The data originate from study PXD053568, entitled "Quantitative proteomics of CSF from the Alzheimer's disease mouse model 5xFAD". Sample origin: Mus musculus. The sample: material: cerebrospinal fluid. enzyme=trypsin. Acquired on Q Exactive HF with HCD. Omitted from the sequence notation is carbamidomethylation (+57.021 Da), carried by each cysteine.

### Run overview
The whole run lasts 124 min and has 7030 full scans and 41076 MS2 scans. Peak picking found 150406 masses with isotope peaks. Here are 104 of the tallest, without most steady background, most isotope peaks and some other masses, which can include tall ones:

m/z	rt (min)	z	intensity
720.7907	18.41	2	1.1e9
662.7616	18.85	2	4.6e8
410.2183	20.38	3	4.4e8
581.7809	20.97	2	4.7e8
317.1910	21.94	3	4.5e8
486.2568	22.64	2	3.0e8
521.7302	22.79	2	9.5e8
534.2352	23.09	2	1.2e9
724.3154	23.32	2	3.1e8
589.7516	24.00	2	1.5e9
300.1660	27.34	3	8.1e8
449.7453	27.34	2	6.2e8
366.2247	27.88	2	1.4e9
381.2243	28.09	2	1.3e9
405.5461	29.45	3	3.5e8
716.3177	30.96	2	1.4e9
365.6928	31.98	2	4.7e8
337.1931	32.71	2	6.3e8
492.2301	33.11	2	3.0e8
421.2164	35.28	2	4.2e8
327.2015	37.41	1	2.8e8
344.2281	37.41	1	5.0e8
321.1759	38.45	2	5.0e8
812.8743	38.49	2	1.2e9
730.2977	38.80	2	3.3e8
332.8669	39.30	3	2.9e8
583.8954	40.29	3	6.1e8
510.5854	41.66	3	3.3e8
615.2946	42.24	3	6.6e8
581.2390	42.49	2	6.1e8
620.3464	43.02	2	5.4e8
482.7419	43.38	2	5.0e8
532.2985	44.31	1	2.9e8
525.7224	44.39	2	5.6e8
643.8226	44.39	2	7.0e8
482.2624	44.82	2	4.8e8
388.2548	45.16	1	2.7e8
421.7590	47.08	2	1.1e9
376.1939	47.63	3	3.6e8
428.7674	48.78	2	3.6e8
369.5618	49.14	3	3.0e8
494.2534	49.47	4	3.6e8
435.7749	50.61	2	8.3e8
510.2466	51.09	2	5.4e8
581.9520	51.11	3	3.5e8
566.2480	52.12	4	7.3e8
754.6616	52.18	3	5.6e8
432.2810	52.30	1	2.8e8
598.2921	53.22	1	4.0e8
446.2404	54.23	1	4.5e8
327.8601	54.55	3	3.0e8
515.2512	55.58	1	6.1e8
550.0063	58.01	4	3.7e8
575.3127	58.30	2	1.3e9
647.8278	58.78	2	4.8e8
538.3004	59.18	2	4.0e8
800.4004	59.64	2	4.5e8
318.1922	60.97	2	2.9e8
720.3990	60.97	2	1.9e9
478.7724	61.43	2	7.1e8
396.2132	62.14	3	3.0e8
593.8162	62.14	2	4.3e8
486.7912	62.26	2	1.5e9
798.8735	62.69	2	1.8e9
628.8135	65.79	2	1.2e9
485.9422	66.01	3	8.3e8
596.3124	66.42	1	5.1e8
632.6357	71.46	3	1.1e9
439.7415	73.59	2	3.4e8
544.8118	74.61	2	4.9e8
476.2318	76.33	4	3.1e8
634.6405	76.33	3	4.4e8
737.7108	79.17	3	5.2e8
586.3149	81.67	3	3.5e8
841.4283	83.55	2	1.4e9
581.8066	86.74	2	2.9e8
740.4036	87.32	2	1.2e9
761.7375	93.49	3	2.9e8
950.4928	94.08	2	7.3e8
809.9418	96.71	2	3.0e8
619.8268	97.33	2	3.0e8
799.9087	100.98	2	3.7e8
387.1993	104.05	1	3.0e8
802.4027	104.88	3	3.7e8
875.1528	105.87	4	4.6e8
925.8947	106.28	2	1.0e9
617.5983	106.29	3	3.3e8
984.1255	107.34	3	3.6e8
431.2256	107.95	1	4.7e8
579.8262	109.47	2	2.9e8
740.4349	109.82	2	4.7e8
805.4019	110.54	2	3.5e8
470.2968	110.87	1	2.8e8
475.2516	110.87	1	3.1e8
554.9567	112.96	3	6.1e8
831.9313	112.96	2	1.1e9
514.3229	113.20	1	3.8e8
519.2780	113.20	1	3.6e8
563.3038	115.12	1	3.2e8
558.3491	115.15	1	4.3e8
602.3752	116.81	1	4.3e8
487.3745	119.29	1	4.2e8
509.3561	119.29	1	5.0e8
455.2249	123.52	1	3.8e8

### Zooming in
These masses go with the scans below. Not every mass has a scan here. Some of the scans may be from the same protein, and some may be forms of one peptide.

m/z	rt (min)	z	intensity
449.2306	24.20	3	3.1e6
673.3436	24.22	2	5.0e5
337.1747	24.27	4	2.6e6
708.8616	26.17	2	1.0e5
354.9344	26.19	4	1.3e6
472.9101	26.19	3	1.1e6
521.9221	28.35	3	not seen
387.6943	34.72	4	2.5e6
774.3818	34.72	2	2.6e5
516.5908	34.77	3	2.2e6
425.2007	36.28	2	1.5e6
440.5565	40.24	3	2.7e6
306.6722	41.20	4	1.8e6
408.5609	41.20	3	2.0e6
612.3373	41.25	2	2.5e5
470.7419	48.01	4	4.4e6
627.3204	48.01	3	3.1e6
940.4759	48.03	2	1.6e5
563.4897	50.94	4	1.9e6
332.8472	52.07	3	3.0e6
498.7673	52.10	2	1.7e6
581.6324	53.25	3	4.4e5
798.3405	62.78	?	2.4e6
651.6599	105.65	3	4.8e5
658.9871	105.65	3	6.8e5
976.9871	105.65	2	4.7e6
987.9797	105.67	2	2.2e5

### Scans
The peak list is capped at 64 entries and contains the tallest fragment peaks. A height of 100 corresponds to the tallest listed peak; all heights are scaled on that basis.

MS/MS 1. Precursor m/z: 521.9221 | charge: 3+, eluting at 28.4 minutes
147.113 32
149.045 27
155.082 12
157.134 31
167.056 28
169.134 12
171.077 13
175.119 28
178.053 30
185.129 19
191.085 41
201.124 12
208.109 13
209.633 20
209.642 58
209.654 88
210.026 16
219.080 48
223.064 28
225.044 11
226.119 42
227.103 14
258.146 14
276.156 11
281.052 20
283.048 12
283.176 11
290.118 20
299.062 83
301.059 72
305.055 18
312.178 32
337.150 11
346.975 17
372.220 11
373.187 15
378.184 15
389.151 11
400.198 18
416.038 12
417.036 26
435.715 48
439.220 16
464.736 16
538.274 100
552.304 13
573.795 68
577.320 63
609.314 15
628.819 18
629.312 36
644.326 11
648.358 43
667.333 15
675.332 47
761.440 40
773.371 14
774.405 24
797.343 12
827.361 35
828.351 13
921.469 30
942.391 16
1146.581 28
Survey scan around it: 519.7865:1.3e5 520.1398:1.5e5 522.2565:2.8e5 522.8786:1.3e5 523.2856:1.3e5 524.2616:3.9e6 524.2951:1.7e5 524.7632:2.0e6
Sequence: M[Oxidation]AAQPQFVHPEHR (prob. 99%)
Source protein: Calsyntenin-1 (Clstn1, Q9EPL2)
Annotation:
147.113 32 unassigned
149.045 27 unassigned
155.082 12 b2-CH4SO
157.134 31 unassigned
167.056 28 unassigned
169.134 12 unassigned
171.077 13 unassigned
175.119 28 y1
178.053 30 unassigned
185.129 19 unassigned
191.085 41 a2
201.124 12 unassigned
208.109 13 unassigned
209.633 20 unassigned
209.642 58 unassigned
209.654 88 unassigned
210.026 16 unassigned
219.080 48 b2
223.064 28 unassigned
225.044 11 unassigned
226.119 42 b3-CH4SO
227.103 14 unassigned
258.146 14 unassigned
276.156 11 unassigned
281.052 20 unassigned
283.048 12 unassigned
283.176 11 unassigned
290.118 20 b3
299.062 83 unassigned
301.059 72 unassigned
305.055 18 unassigned
312.178 32 y2
337.150 11 unassigned
346.975 17 unassigned
372.220 11 unassigned
373.187 15 int PQF
378.184 15 unassigned
389.151 11 unassigned
400.198 18 unassigned
416.038 12 unassigned
417.036 26 unassigned
435.715 48 unassigned
439.220 16 unassigned
464.736 16 unassigned
538.274 100 y4
552.304 13 unassigned
573.795 68 y9++
577.320 63 unassigned
609.314 15 int PQFVH
628.819 18 y10-H2O++
629.312 36 y10-NH3++
644.326 11 unassigned
648.358 43 unassigned
667.333 15 unassigned
675.332 47 y5
761.440 40 unassigned
773.371 14 unassigned
774.405 24 y6
797.343 12 unassigned
827.361 35 unassigned
828.351 13 unassigned
921.469 30 y7
942.391 16 unassigned
1146.581 28 y9

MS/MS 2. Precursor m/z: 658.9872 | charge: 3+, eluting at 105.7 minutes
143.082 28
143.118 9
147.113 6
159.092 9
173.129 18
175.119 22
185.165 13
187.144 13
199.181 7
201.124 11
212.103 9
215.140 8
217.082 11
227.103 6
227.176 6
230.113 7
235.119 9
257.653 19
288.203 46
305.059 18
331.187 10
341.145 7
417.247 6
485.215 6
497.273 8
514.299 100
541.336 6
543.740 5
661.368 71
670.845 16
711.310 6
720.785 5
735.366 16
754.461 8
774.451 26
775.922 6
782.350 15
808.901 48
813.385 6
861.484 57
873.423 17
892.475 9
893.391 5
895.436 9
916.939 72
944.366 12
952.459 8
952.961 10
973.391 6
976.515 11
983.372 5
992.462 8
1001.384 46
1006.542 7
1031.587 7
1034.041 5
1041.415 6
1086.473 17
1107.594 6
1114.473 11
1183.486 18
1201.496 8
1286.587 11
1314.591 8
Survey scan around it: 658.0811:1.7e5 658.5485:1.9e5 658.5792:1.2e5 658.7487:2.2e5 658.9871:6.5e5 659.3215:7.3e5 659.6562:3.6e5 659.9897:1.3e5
Sequence: AASEFESAEGISLFPELR, carrying a sodium ion in place of a proton (+21.982 Da) at an undetermined site (prob. 90%)
Source protein: Calsyntenin-1 (Clstn1, Q9EPL2)
Annotation:
143.082 28 b2
143.118 9 unassigned
147.113 6 unassigned
159.092 9 unassigned
173.129 18 int IS-CO
175.119 22 y1
185.165 13 unassigned
187.144 13 unassigned
199.181 7 unassigned
201.124 11 int IS
212.103 9 b3-H2O
215.140 8 unassigned
217.082 11 int SE
227.103 6 int PE
227.176 6 unassigned
230.113 7 b3
235.119 9 unassigned
257.653 19 y4++
288.203 46 y2
305.059 18 unassigned
331.187 10 y5++
341.145 7 b4-H2O
417.247 6 y3
485.215 6 unassigned
497.273 8 y4-NH3
514.299 100 y4
541.336 6 unassigned
543.740 5 unassigned
661.368 71 y5
670.845 16 y12++
711.310 6 unassigned
720.785 5 unassigned
735.366 16 y13++
754.461 8 unassigned
774.451 26 y6
775.922 6 unassigned
782.350 15 unassigned
808.901 48 y14++
813.385 6 unassigned
861.484 57 y7
873.423 17 y15++
892.475 9 unassigned
893.391 5 unassigned
895.436 9 unassigned
916.939 72 y16++
944.366 12 b9
952.459 8 y17++
952.961 10 y17++ iso1
973.391 6 a10
976.515 11 unassigned
983.372 5 b10-H2O
992.462 8 unassigned
1001.384 46 b10
1006.542 7 unassigned
1031.587 7 y9
1034.041 5 unassigned
1041.415 6 unassigned
1086.473 17 a11
1107.594 6 unassigned
1114.473 11 b11
1183.486 18 b12-H2O
1201.496 8 b12
1286.587 11 a13
1314.591 8 b13

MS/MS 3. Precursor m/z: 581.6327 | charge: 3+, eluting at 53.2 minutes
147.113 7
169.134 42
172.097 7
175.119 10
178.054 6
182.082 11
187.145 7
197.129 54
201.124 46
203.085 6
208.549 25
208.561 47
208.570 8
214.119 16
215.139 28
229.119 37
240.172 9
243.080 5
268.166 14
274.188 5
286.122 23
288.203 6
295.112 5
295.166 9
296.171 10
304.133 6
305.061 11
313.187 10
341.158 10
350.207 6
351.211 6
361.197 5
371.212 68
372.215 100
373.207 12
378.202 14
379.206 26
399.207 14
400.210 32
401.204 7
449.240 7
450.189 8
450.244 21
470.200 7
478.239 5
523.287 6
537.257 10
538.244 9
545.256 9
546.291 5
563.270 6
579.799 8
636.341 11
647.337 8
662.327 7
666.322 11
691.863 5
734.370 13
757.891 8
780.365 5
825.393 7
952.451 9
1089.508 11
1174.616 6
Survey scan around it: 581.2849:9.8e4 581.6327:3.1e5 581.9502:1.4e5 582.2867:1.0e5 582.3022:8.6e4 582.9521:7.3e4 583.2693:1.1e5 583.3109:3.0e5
Sequence: VEVNVIHTANPVEHAN (prob. 99%)
Source protein: Calsyntenin-1 (Clstn1, Q9EPL2)
Annotation:
147.113 7 unassigned
169.134 42 unassigned
172.097 7 unassigned
175.119 10 unassigned
178.054 6 unassigned
182.082 11 unassigned
187.145 7 unassigned
197.129 54 unassigned
201.124 46 a2
203.085 6 unassigned
208.549 25 unassigned
208.561 47 unassigned
208.570 8 unassigned
214.119 16 unassigned
215.139 28 unassigned
229.119 37 b2
240.172 9 unassigned
243.080 5 unassigned
268.166 14 unassigned
274.188 5 unassigned
286.122 23 unassigned
288.203 6 unassigned
295.112 5 unassigned
295.166 9 unassigned
296.171 10 unassigned
304.133 6 unassigned
305.061 11 unassigned
313.187 10 unassigned
341.158 10 y3
350.207 6 unassigned
351.211 6 unassigned
361.197 5 unassigned
371.212 68 unassigned
372.215 100 unassigned
373.207 12 unassigned
378.202 14 unassigned
379.206 26 unassigned
399.207 14 unassigned
400.210 32 unassigned
401.204 7 unassigned
449.240 7 unassigned
450.189 8 unassigned
450.244 21 unassigned
470.200 7 y4
478.239 5 unassigned
523.287 6 b5-H2O
537.257 10 unassigned
538.244 9 unassigned
545.256 9 y10++
546.291 5 unassigned
563.270 6 unassigned
579.799 8 unassigned
636.341 11 unassigned
647.337 8 unassigned
662.327 7 unassigned
666.322 11 y6
691.863 5 unassigned
734.370 13 unassigned
757.891 8 y14++
780.365 5 y7
825.393 7 unassigned
952.451 9 y9
1089.508 11 y10
1174.616 6 b11

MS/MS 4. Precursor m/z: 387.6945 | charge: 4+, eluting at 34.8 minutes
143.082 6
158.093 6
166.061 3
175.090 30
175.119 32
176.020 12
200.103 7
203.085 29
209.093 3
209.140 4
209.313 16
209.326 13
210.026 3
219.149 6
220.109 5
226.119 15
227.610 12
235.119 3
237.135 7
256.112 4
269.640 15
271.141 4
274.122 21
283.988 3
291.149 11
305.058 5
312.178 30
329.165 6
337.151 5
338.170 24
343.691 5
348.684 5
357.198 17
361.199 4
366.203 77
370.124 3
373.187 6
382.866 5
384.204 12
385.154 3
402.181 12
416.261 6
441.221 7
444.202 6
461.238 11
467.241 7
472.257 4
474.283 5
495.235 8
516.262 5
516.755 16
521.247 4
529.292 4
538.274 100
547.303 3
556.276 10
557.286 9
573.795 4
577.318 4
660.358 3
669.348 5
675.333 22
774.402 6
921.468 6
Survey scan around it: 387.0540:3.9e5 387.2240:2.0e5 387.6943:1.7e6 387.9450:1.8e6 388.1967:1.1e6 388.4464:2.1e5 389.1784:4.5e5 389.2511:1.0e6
Relative to scan 1, the neutral mass is about 16.00 Da lighter. The peaks in common include scan 1's y1, y2, y4, y5, y6, y7 and y9++. Moved by the same mass: scan 1's b2 to 203.085, b3 to 274.122.
Sequence: MAAQPQFVHPEHR (prob. 99%)
Source protein: Calsyntenin-1 (Clstn1, Q9EPL2)
Annotation:
143.082 6 int AA
158.093 6 y1-NH3
166.061 3 unassigned
175.090 30 a2
175.119 32 y1
176.020 12 unassigned
200.103 7 int AQ
203.085 29 b2
209.093 3 unassigned
209.140 4 int VH-CO
209.313 16 unassigned
209.326 13 unassigned
210.026 3 unassigned
219.149 6 unassigned
220.109 5 unassigned
226.119 15 int QP
227.610 12 unassigned
235.119 3 int HP
237.135 7 int VH
256.112 4 b3-H2O
269.640 15 y4++
271.141 4 int AAQ
274.122 21 b3
283.988 3 unassigned
291.149 11 unassigned
305.058 5 unassigned
312.178 30 y2
329.165 6 y5-H2O++
337.151 5 unassigned
338.170 24 y5++
343.691 5 unassigned
348.684 5 unassigned
357.198 17 unassigned
361.199 4 unassigned
366.203 77 unassigned
370.124 3 unassigned
373.187 6 int PQF
382.866 5 y9+++
384.204 12 int FVH
385.154 3 b4-NH3
402.181 12 b4
416.261 6 unassigned
441.221 7 y3
444.202 6 unassigned
461.238 11 y7++
467.241 7 unassigned
472.257 4 int PQFV
474.283 5 unassigned
495.235 8 unassigned
516.262 5 y8-H2O++
516.755 16 y8-NH3++
521.247 4 y4-NH3
529.292 4 unassigned
538.274 100 y4
547.303 3 unassigned
556.276 10 unassigned
557.286 9 unassigned
573.795 4 y9++
577.318 4 unassigned
660.358 3 unassigned
669.348 5 unassigned
675.333 22 y5
774.402 6 y6
921.468 6 y7

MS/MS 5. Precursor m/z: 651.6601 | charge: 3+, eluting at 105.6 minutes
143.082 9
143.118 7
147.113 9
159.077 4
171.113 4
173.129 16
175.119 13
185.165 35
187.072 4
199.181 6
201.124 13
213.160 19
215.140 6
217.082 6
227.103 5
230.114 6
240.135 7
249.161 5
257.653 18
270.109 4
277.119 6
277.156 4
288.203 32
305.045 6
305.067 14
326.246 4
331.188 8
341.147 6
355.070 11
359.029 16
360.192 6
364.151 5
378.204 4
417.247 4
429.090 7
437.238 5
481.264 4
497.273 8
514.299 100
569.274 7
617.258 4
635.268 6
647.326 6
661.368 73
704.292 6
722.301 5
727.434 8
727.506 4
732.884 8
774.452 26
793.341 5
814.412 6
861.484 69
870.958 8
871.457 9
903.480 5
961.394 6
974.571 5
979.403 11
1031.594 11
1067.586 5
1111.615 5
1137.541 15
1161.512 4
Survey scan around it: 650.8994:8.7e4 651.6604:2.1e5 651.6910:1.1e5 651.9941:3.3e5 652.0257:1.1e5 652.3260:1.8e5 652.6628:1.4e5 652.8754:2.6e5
Compared with scan 2, the neutral mass is about 21.98 Da lighter. Shared peaks include scan 2's y3, y4, y4++, y5, y5++, y6, y7 and y9. Moved by the same mass: that scan's b10 to 979.403.
Sequence: AASEFESAEGISLFPELR (prob. 99%)
Source protein: Calsyntenin-1 (Clstn1, Q9EPL2)
Annotation:
143.082 9 b2
143.118 7 int GI-CO
147.113 9 unassigned
159.077 4 int AS
171.113 4 int GI
173.129 16 int IS-CO
175.119 13 y1
185.165 35 unassigned
187.072 4 int EG
199.181 6 unassigned
201.124 13 int IS
213.160 19 unassigned
215.140 6 unassigned
217.082 6 int SE
227.103 5 int PE
230.114 6 b3
240.135 7 unassigned
249.161 5 unassigned
257.653 18 y4++
270.109 4 unassigned
277.119 6 int EF
277.156 4 unassigned
288.203 32 y2
305.045 6 unassigned
305.067 14 unassigned
326.246 4 unassigned
331.188 8 y5++
341.147 6 b4-H2O
355.070 11 unassigned
359.029 16 unassigned
360.192 6 unassigned
364.151 5 int SEF
378.204 4 unassigned
417.247 4 y3
429.090 7 unassigned
437.238 5 unassigned
481.264 4 unassigned
497.273 8 y4-NH3
514.299 100 y4
569.274 7 unassigned
617.258 4 b6-H2O
635.268 6 b6
647.326 6 unassigned
661.368 73 y5
704.292 6 b7-H2O
722.301 5 b7
727.434 8 unassigned
727.506 4 unassigned
732.884 8 unassigned
774.452 26 y6
793.341 5 b8
814.412 6 unassigned
861.484 69 y7
870.958 8 unassigned
871.457 9 unassigned
903.480 5 unassigned
961.394 6 b10-H2O
974.571 5 y8
979.403 11 b10
1031.594 11 y9
1067.586 5 unassigned
1111.615 5 unassigned
1137.541 15 unassigned
1161.512 4 b12-H2O

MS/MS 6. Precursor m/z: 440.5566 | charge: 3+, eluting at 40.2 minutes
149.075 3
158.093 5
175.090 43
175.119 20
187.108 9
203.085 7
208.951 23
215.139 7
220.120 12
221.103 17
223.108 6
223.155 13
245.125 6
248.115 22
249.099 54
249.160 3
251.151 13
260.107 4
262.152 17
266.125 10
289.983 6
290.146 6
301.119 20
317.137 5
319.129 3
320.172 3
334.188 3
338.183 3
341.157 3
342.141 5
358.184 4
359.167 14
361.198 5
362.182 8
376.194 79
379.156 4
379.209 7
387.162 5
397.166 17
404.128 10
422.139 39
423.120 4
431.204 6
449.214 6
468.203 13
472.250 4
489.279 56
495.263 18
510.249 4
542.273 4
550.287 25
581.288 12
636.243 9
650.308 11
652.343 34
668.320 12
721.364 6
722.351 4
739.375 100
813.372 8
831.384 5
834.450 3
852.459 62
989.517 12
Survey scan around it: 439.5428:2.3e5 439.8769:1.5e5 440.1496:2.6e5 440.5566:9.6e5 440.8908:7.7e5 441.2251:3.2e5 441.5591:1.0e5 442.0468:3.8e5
Sequence: AMQHISYLNSR (prob. 99%)
Source protein: Calsyntenin-1 (Clstn1, Q9EPL2)
Annotation:
149.075 3 unassigned
158.093 5 y1-NH3
175.090 43 a2
175.119 20 y1
187.108 9 unassigned
203.085 7 b2
208.951 23 unassigned
215.139 7 unassigned
220.120 12 unassigned
221.103 17 unassigned
223.108 6 unassigned
223.155 13 int HI-CO
245.125 6 y2-NH3
248.115 22 unassigned
249.099 54 unassigned
249.160 3 unassigned
251.151 13 int HI
260.107 4 int MQ
262.152 17 y2
266.125 10 int QH
289.983 6 unassigned
290.146 6 unassigned
301.119 20 unassigned
317.137 5 unassigned
319.129 3 unassigned
320.172 3 int HIS-H2O
334.188 3 unassigned
338.183 3 int HIS
341.157 3 unassigned
342.141 5 unassigned
358.184 4 y3-H2O
359.167 14 y3-NH3
361.198 5 unassigned
362.182 8 unassigned
376.194 79 y3
379.156 4 unassigned
379.209 7 int QHI
387.162 5 unassigned
397.166 17 int MQH
404.128 10 unassigned
422.139 39 unassigned
423.120 4 unassigned
431.204 6 unassigned
449.214 6 unassigned
468.203 13 b4
472.250 4 y4-NH3
489.279 56 y4
495.263 18 y8++
510.249 4 int MQHI
542.273 4 unassigned
550.287 25 y9-H2O++
581.288 12 b5
636.243 9 unassigned
650.308 11 b6-H2O
652.343 34 y5
668.320 12 b6
721.364 6 y6-H2O
722.351 4 y6-NH3
739.375 100 y6
813.372 8 b7-H2O
831.384 5 b7
834.450 3 y7-H2O
852.459 62 y7
989.517 12 y8

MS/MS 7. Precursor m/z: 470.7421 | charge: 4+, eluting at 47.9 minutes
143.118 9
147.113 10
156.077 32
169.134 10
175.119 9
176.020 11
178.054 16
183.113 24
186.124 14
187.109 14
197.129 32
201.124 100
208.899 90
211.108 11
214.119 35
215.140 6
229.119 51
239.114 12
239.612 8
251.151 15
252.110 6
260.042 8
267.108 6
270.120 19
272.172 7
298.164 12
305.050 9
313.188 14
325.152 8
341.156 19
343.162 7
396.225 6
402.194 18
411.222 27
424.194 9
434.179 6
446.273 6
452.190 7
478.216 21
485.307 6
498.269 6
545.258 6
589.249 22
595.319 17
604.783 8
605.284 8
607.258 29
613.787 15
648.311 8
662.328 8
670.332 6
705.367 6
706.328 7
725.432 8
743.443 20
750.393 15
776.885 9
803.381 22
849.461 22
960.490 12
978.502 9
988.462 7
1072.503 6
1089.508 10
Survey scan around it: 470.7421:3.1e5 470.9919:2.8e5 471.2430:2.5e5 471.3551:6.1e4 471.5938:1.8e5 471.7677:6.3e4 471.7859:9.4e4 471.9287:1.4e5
Relative to scan 3, this peptide measures about 137.06 Da heavier. Recurring here: scan 3's b2. Shifted by that mass, divided by the ion's charge: that scan's y3 to 478.216 (y4 here), y4 to 607.258 (y5 here), y6 to 803.381 (y7 here), y9 to 1089.508 (y10 here), y10++ to 613.787 (y11++ here).
Sequence: VEVNVIHTANPVEHANH (prob. 99%)
Source protein: Calsyntenin-1 (Clstn1, Q9EPL2)
Annotation:
143.118 9 unassigned
147.113 10 unassigned
156.077 32 y1
169.134 10 int PV-CO
175.119 9 unassigned
176.020 11 unassigned
178.054 16 unassigned
183.113 24 unassigned
186.124 14 int VN-CO
187.109 14 unassigned
197.129 32 int PV
201.124 100 a2
208.899 90 unassigned
211.108 11 b2-H2O
214.119 35 int VN
215.140 6 unassigned
229.119 51 b2
239.114 12 int HT
239.612 8 y4++
251.151 15 int IH
252.110 6 y2-H2O
260.042 8 unassigned
267.108 6 int EH
270.120 19 y2
272.172 7 unassigned
298.164 12 unassigned
305.050 9 unassigned
313.188 14 int VNV
325.152 8 int EVN-H2O
341.156 19 y3
343.162 7 int EVN
396.225 6 b7++
402.194 18 y7++
411.222 27 unassigned
424.194 9 int HTAN
434.179 6 unassigned
446.273 6 unassigned
452.190 7 int EHAN
478.216 21 y4
485.307 6 unassigned
498.269 6 unassigned
545.258 6 y10++
589.249 22 y5-H2O
595.319 17 unassigned
604.783 8 y11-H2O++
605.284 8 y11-H2O++ iso1
607.258 29 y5
613.787 15 y11++
648.311 8 int PVEHAN
662.328 8 unassigned
670.332 6 y12++
705.367 6 unassigned
706.328 7 y6
725.432 8 unassigned
743.443 20 unassigned
750.393 15 unassigned
776.885 9 y14++
803.381 22 y7
849.461 22 unassigned
960.490 12 unassigned
978.502 9 unassigned
988.462 7 y9
1072.503 6 unassigned
1089.508 10 y10

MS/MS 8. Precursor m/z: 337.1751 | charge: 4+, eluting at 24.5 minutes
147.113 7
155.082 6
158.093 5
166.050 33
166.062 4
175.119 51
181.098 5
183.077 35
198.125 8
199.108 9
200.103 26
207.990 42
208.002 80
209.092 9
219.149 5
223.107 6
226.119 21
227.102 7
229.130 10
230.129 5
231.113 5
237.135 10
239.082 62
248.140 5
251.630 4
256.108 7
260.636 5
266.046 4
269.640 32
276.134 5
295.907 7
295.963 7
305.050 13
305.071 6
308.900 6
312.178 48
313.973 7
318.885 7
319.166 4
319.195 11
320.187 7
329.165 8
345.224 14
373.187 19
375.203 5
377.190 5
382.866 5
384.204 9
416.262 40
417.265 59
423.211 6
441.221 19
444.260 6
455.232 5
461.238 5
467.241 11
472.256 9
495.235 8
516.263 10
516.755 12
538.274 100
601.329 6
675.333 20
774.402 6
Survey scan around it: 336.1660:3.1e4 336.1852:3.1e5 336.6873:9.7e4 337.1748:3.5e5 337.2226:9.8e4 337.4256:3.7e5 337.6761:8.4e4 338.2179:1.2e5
Compared with scan 4, this peptide measures about 202.08 Da lighter. Shared peaks include scan 4's y2, y3, y4, y4++, y5, y6, y7++ and y9+++. Moved by the same mass: that scan's b4 to 200.103 (b2 here).
Sequence: AQPQFVHPEHR (prob. 99%)
Source protein: Calsyntenin-1 (Clstn1, Q9EPL2)
Annotation:
147.113 7 unassigned
155.082 6 unassigned
158.093 5 y1-NH3
166.050 33 unassigned
166.062 4 unassigned
175.119 51 y1
181.098 5 unassigned
183.077 35 b2-NH3
198.125 8 unassigned
199.108 9 unassigned
200.103 26 b2
207.990 42 unassigned
208.002 80 unassigned
209.092 9 unassigned
219.149 5 unassigned
223.107 6 unassigned
226.119 21 unassigned
227.102 7 unassigned
229.130 10 unassigned
230.129 5 unassigned
231.113 5 unassigned
237.135 10 unassigned
239.082 62 unassigned
248.140 5 unassigned
251.630 4 unassigned
256.108 7 unassigned
260.636 5 y4-H2O++
266.046 4 unassigned
269.640 32 y4++
276.134 5 unassigned
295.907 7 unassigned
295.963 7 unassigned
305.050 13 unassigned
305.071 6 unassigned
308.900 6 unassigned
312.178 48 y2
313.973 7 unassigned
318.885 7 unassigned
319.166 4 unassigned
319.195 11 unassigned
320.187 7 unassigned
329.165 8 y5-H2O++
345.224 14 unassigned
373.187 19 int PQF
375.203 5 int QFV
377.190 5 unassigned
382.866 5 y9+++
384.204 9 int FVH
416.262 40 unassigned
417.265 59 unassigned
423.211 6 y3-H2O
441.221 19 y3
444.260 6 unassigned
455.232 5 unassigned
461.238 5 y7++
467.241 11 unassigned
472.256 9 int PQFV
495.235 8 unassigned
516.263 10 y8-H2O++
516.755 12 y8-NH3++
538.274 100 y4
601.329 6 unassigned
675.333 20 y5
774.402 6 y6

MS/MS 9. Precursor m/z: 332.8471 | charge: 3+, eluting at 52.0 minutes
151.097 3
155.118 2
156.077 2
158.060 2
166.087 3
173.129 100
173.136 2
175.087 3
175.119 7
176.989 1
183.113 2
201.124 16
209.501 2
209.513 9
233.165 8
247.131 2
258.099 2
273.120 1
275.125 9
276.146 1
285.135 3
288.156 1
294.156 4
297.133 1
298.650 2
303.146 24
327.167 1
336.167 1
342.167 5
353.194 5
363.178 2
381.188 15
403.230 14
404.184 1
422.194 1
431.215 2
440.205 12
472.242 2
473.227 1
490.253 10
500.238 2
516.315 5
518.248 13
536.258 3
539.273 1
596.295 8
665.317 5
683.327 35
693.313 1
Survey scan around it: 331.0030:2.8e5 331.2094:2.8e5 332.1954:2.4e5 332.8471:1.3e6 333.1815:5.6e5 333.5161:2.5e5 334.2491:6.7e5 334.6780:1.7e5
Sequence: ISLSGVHHF (prob. 99%)
Source protein: Calsyntenin-1 (Clstn1, Q9EPL2)
Annotation:
151.097 3 unassigned
155.118 2 unassigned
156.077 2 unassigned
158.060 2 unassigned
166.087 3 y1
173.129 100 a2
173.136 2 unassigned
175.087 3 unassigned
175.119 7 unassigned
176.989 1 unassigned
183.113 2 b2-H2O
201.124 16 b2
209.501 2 unassigned
209.513 9 unassigned
233.165 8 unassigned
247.131 2 int HH-CO
258.099 2 unassigned
273.120 1 unassigned
275.125 9 int HH
276.146 1 unassigned
285.135 3 y2-H2O
288.156 1 int SLS
294.156 4 int GVH
297.133 1 unassigned
298.650 2 y5++
303.146 24 y2
327.167 1 unassigned
336.167 1 unassigned
342.167 5 y6++
353.194 5 unassigned
363.178 2 unassigned
381.188 15 int SGVH
403.230 14 unassigned
404.184 1 unassigned
422.194 1 y3-H2O
431.215 2 int GVHH
440.205 12 y3
472.242 2 unassigned
473.227 1 unassigned
490.253 10 unassigned
500.238 2 unassigned
516.315 5 unassigned
518.248 13 unassigned
536.258 3 unassigned
539.273 1 y4
596.295 8 y5
665.317 5 y6-H2O
683.327 35 y6
693.313 1 unassigned

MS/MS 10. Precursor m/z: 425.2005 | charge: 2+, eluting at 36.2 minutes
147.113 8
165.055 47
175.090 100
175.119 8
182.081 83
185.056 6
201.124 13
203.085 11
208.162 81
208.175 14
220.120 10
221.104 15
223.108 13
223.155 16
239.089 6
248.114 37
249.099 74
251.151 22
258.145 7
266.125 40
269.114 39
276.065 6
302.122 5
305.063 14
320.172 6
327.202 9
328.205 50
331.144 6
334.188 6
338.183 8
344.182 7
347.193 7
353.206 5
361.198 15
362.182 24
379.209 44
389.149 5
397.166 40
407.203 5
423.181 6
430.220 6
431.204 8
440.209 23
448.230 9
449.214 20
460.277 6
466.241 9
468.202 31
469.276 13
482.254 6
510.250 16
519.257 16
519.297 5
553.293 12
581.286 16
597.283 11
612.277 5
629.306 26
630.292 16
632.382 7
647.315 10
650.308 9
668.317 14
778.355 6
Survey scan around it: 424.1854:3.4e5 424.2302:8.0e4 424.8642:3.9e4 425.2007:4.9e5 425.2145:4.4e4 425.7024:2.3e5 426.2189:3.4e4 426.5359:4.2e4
Compared with scan 6, this peptide measures about 470.26 Da lighter. Recurring here: that scan's b2, b4, b5 and b6. Moved by the same mass: that scan's y5 to 182.081 (y1 here), y6 to 269.114 (y2 here), y8 to 519.257 (y4 here).
Sequence: AMQHISY (prob. 99%)
Source protein: Calsyntenin-1 (Clstn1, Q9EPL2)
Annotation:
147.113 8 unassigned
165.055 47 unassigned
175.090 100 a2
175.119 8 unassigned
182.081 83 y1
185.056 6 unassigned
201.124 13 unassigned
203.085 11 b2
208.162 81 unassigned
208.175 14 unassigned
220.120 10 unassigned
221.104 15 unassigned
223.108 13 unassigned
223.155 16 unassigned
239.089 6 unassigned
248.114 37 unassigned
249.099 74 unassigned
251.151 22 unassigned
258.145 7 unassigned
266.125 40 unassigned
269.114 39 y2
276.065 6 unassigned
302.122 5 unassigned
305.063 14 unassigned
320.172 6 int HIS-H2O
327.202 9 unassigned
328.205 50 unassigned
331.144 6 b3
334.188 6 unassigned
338.183 8 int HIS
344.182 7 unassigned
347.193 7 unassigned
353.206 5 unassigned
361.198 15 unassigned
362.182 24 unassigned
379.209 44 int QHI
389.149 5 unassigned
397.166 40 int MQH
407.203 5 unassigned
423.181 6 unassigned
430.220 6 unassigned
431.204 8 unassigned
440.209 23 a4
448.230 9 unassigned
449.214 20 unassigned
460.277 6 unassigned
466.241 9 int QHIS
468.202 31 b4
469.276 13 unassigned
482.254 6 unassigned
510.250 16 int MQHI
519.257 16 y4
519.297 5 unassigned
553.293 12 a5
581.286 16 b5
597.283 11 unassigned
612.277 5 unassigned
629.306 26 y5-H2O
630.292 16 y5-NH3
632.382 7 unassigned
647.315 10 y5
650.308 9 b6-H2O
668.317 14 b6
778.355 6 y6

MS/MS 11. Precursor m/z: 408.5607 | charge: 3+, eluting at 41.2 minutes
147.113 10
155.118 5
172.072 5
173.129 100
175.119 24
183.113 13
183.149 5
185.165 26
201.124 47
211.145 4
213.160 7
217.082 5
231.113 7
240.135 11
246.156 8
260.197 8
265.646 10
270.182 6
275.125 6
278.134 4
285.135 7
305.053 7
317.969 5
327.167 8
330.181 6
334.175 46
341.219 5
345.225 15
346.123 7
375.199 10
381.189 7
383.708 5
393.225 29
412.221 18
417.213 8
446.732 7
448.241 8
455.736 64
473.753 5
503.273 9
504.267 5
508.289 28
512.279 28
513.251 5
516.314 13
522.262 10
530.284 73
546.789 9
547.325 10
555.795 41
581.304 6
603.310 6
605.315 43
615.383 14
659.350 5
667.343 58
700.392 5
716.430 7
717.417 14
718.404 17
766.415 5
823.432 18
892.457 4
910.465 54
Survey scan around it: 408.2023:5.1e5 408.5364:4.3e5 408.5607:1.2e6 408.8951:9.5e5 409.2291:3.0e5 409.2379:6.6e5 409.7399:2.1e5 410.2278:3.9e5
Relative to scan 9, the neutral mass is about 227.14 Da heavier. The peaks in common include scan 9's b2. Moved by the same mass: scan 9's y1 to 393.225 (y3 here), y2 to 530.284 (y4 here), y3 to 667.343 (y5 here), y4 to 766.415 (y6 here), y5 to 823.432 (y7 here).
Sequence: ISLSGVHHFAR (prob. 99%)
Source protein: Calsyntenin-1 (Clstn1, Q9EPL2)
Annotation:
147.113 10 unassigned
155.118 5 unassigned
172.072 5 unassigned
173.129 100 a2
175.119 24 y1
183.113 13 b2-H2O
183.149 5 unassigned
185.165 26 unassigned
201.124 47 b2
211.145 4 unassigned
213.160 7 unassigned
217.082 5 unassigned
231.113 7 unassigned
240.135 11 unassigned
246.156 8 y2
260.197 8 unassigned
265.646 10 y4++
270.182 6 unassigned
275.125 6 int HH
278.134 4 unassigned
285.135 7 int HF
305.053 7 unassigned
317.969 5 unassigned
327.167 8 unassigned
330.181 6 unassigned
334.175 46 y5++
341.219 5 unassigned
345.225 15 unassigned
346.123 7 unassigned
375.199 10 y6-NH3++
381.189 7 int SGVH
383.708 5 y6++
393.225 29 y3
412.221 18 y7++
417.213 8 unassigned
446.732 7 y8-H2O++
448.241 8 unassigned
455.736 64 y8++
473.753 5 unassigned
503.273 9 y9-H2O++
504.267 5 unassigned
508.289 28 unassigned
512.279 28 y9++
513.251 5 unassigned
516.314 13 unassigned
522.262 10 unassigned
530.284 73 y4
546.789 9 y10-H2O++
547.325 10 unassigned
555.795 41 y10++
581.304 6 unassigned
603.310 6 unassigned
605.315 43 unassigned
615.383 14 unassigned
659.350 5 unassigned
667.343 58 y5
700.392 5 unassigned
716.430 7 unassigned
717.417 14 unassigned
718.404 17 unassigned
766.415 5 y6
823.432 18 y7
892.457 4 y8-H2O
910.465 54 y8

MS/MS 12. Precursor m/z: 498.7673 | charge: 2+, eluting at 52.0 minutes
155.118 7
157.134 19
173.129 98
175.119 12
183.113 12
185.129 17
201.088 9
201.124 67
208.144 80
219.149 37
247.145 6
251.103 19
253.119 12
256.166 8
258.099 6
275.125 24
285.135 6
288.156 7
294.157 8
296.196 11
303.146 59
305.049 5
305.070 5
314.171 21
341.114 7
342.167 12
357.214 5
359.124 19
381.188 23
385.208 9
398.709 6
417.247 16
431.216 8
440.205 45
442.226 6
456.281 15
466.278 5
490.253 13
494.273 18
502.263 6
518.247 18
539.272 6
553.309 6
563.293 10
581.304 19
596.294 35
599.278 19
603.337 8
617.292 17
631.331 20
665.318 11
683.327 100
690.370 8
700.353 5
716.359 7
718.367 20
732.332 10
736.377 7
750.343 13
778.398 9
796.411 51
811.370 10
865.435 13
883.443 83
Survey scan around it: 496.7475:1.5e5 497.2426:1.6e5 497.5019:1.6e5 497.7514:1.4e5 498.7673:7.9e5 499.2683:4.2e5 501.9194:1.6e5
The same neutral mass as scan 9, in a different charge state and at about the same time. Shared peaks include scan 9's b2, y2, y3, y4, y5, y6 and y6++.
Sequence: ISLSGVHHF (prob. 99%)
Source protein: Calsyntenin-1 (Clstn1, Q9EPL2)
Annotation:
155.118 7 unassigned
157.134 19 unassigned
173.129 98 a2
175.119 12 unassigned
183.113 12 b2-H2O
185.129 17 unassigned
201.088 9 unassigned
201.124 67 b2
208.144 80 unassigned
219.149 37 unassigned
247.145 6 unassigned
251.103 19 unassigned
253.119 12 unassigned
256.166 8 unassigned
258.099 6 unassigned
275.125 24 int HH
285.135 6 y2-H2O
288.156 7 int SLS
294.157 8 int GVH
296.196 11 b3-H2O
303.146 59 y2
305.049 5 unassigned
305.070 5 unassigned
314.171 21 unassigned
341.114 7 unassigned
342.167 12 y6++
357.214 5 int LSGV
359.124 19 unassigned
381.188 23 int SGVH
385.208 9 unassigned
398.709 6 y7++
417.247 16 unassigned
431.216 8 int GVHH
440.205 45 y3
442.226 6 y8++
456.281 15 unassigned
466.278 5 unassigned
490.253 13 parent-NH3++
494.273 18 unassigned
502.263 6 unassigned
518.247 18 unassigned
539.272 6 y4
553.309 6 unassigned
563.293 10 unassigned
581.304 19 unassigned
596.294 35 y5
599.278 19 unassigned
603.337 8 unassigned
617.292 17 unassigned
631.331 20 unassigned
665.318 11 y6-H2O
683.327 100 y6
690.370 8 unassigned
700.353 5 unassigned
716.359 7 unassigned
718.367 20 unassigned
732.332 10 unassigned
736.377 7 unassigned
750.343 13 unassigned
778.398 9 y7-H2O
796.411 51 y7
811.370 10 unassigned
865.435 13 y8-H2O
883.443 83 y8

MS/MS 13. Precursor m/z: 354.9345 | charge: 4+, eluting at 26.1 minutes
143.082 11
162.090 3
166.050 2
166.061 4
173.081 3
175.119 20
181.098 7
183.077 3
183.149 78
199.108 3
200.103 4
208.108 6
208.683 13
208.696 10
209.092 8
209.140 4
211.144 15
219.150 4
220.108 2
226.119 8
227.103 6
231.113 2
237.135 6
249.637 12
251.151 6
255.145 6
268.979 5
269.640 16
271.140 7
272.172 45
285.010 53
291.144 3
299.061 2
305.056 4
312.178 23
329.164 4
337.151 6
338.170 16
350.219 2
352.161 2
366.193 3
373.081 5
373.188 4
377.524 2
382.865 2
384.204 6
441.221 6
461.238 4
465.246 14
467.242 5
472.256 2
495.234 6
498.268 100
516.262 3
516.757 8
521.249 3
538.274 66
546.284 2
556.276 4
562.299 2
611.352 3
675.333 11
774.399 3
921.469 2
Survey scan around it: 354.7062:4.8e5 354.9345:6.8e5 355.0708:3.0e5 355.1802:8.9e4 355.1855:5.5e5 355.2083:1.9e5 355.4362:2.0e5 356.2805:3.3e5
Relative to scan 8, the neutral mass is about 71.04 Da heavier. Recurring here: scan 8's y2, y3, y4, y4++, y5, y6, y7++ and y9+++. Moved by the same mass: scan 8's b2 to 271.140 (b3 here).
Sequence: AAQPQFVHPEHR (prob. 99%)
Source protein: Calsyntenin-1 (Clstn1, Q9EPL2)
Annotation:
143.082 11 b2
162.090 3 unassigned
166.050 2 unassigned
166.061 4 unassigned
173.081 3 unassigned
175.119 20 y1
181.098 7 unassigned
183.077 3 unassigned
183.149 78 unassigned
199.108 3 unassigned
200.103 4 unassigned
208.108 6 unassigned
208.683 13 unassigned
208.696 10 unassigned
209.092 8 unassigned
209.140 4 unassigned
211.144 15 unassigned
219.150 4 unassigned
220.108 2 unassigned
226.119 8 unassigned
227.103 6 unassigned
231.113 2 unassigned
237.135 6 unassigned
249.637 12 unassigned
251.151 6 unassigned
255.145 6 unassigned
268.979 5 unassigned
269.640 16 y4++
271.140 7 b3
272.172 45 unassigned
285.010 53 unassigned
291.144 3 unassigned
299.061 2 unassigned
305.056 4 unassigned
312.178 23 y2
329.164 4 y5-H2O++
337.151 6 unassigned
338.170 16 y5++
350.219 2 unassigned
352.161 2 unassigned
366.193 3 unassigned
373.081 5 unassigned
373.188 4 int PQF
377.524 2 unassigned
382.865 2 y9+++
384.204 6 int FVH
441.221 6 y3
461.238 4 y7++
465.246 14 unassigned
467.242 5 unassigned
472.256 2 int PQFV
495.234 6 unassigned
498.268 100 unassigned
516.262 3 y8-H2O++
516.757 8 y8-NH3++
521.249 3 y4-NH3
538.274 66 y4
546.284 2 unassigned
556.276 4 unassigned
562.299 2 unassigned
611.352 3 unassigned
675.333 11 y5
774.399 3 y6
921.469 2 y7

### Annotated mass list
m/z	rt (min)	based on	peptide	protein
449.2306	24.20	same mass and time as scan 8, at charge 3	AQPQFVHPEHR	Clstn1
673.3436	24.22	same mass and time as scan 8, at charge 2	AQPQFVHPEHR	Clstn1
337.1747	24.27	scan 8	AQPQFVHPEHR	Clstn1
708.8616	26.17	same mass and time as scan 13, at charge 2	AAQPQFVHPEHR	Clstn1
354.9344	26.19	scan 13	AAQPQFVHPEHR	Clstn1
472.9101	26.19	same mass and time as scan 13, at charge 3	AAQPQFVHPEHR	Clstn1
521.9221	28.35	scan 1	M[Oxidation]AAQPQFVHPEHR	Clstn1
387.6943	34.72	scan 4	MAAQPQFVHPEHR	Clstn1
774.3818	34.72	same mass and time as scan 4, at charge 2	MAAQPQFVHPEHR	Clstn1
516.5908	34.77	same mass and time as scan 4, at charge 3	MAAQPQFVHPEHR	Clstn1
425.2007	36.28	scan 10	AMQHISY	Clstn1
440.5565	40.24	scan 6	AMQHISYLNSR	Clstn1
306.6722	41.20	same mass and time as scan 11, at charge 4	ISLSGVHHFAR	Clstn1
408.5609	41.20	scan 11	ISLSGVHHFAR	Clstn1
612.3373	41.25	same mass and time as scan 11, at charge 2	ISLSGVHHFAR	Clstn1
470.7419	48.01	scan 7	VEVNVIHTANPVEHANH	Clstn1
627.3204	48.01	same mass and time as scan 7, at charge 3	VEVNVIHTANPVEHANH	Clstn1
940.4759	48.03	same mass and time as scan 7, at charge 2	VEVNVIHTANPVEHANH	Clstn1
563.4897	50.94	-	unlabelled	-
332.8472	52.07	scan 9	ISLSGVHHF	Clstn1
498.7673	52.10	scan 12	ISLSGVHHF	Clstn1
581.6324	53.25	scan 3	VEVNVIHTANPVEHAN	Clstn1
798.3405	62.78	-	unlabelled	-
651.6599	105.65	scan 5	AASEFESAEGISLFPELR	Clstn1
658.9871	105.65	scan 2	AASEFESAEGISLFPELR plus a sodium ion in place of a proton (+21.982 Da), site not determined	Clstn1
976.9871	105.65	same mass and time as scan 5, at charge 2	AASEFESAEGISLFPELR	Clstn1
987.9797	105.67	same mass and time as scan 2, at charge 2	AASEFESAEGISLFPELR and a sodium ion in place of a proton (+21.982 Da), position not fixed by the fragments	Clstn1

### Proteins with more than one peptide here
- Scans 1, 2, 3, 4, 5, 6, 7, 8, 9, 10, 11, 12 and 13: 10 peptides of Calsyntenin-1 (Clstn1, Q9EPL2). These scans cover residues 601-611, 655-683 and 808-837 of its 979 residues.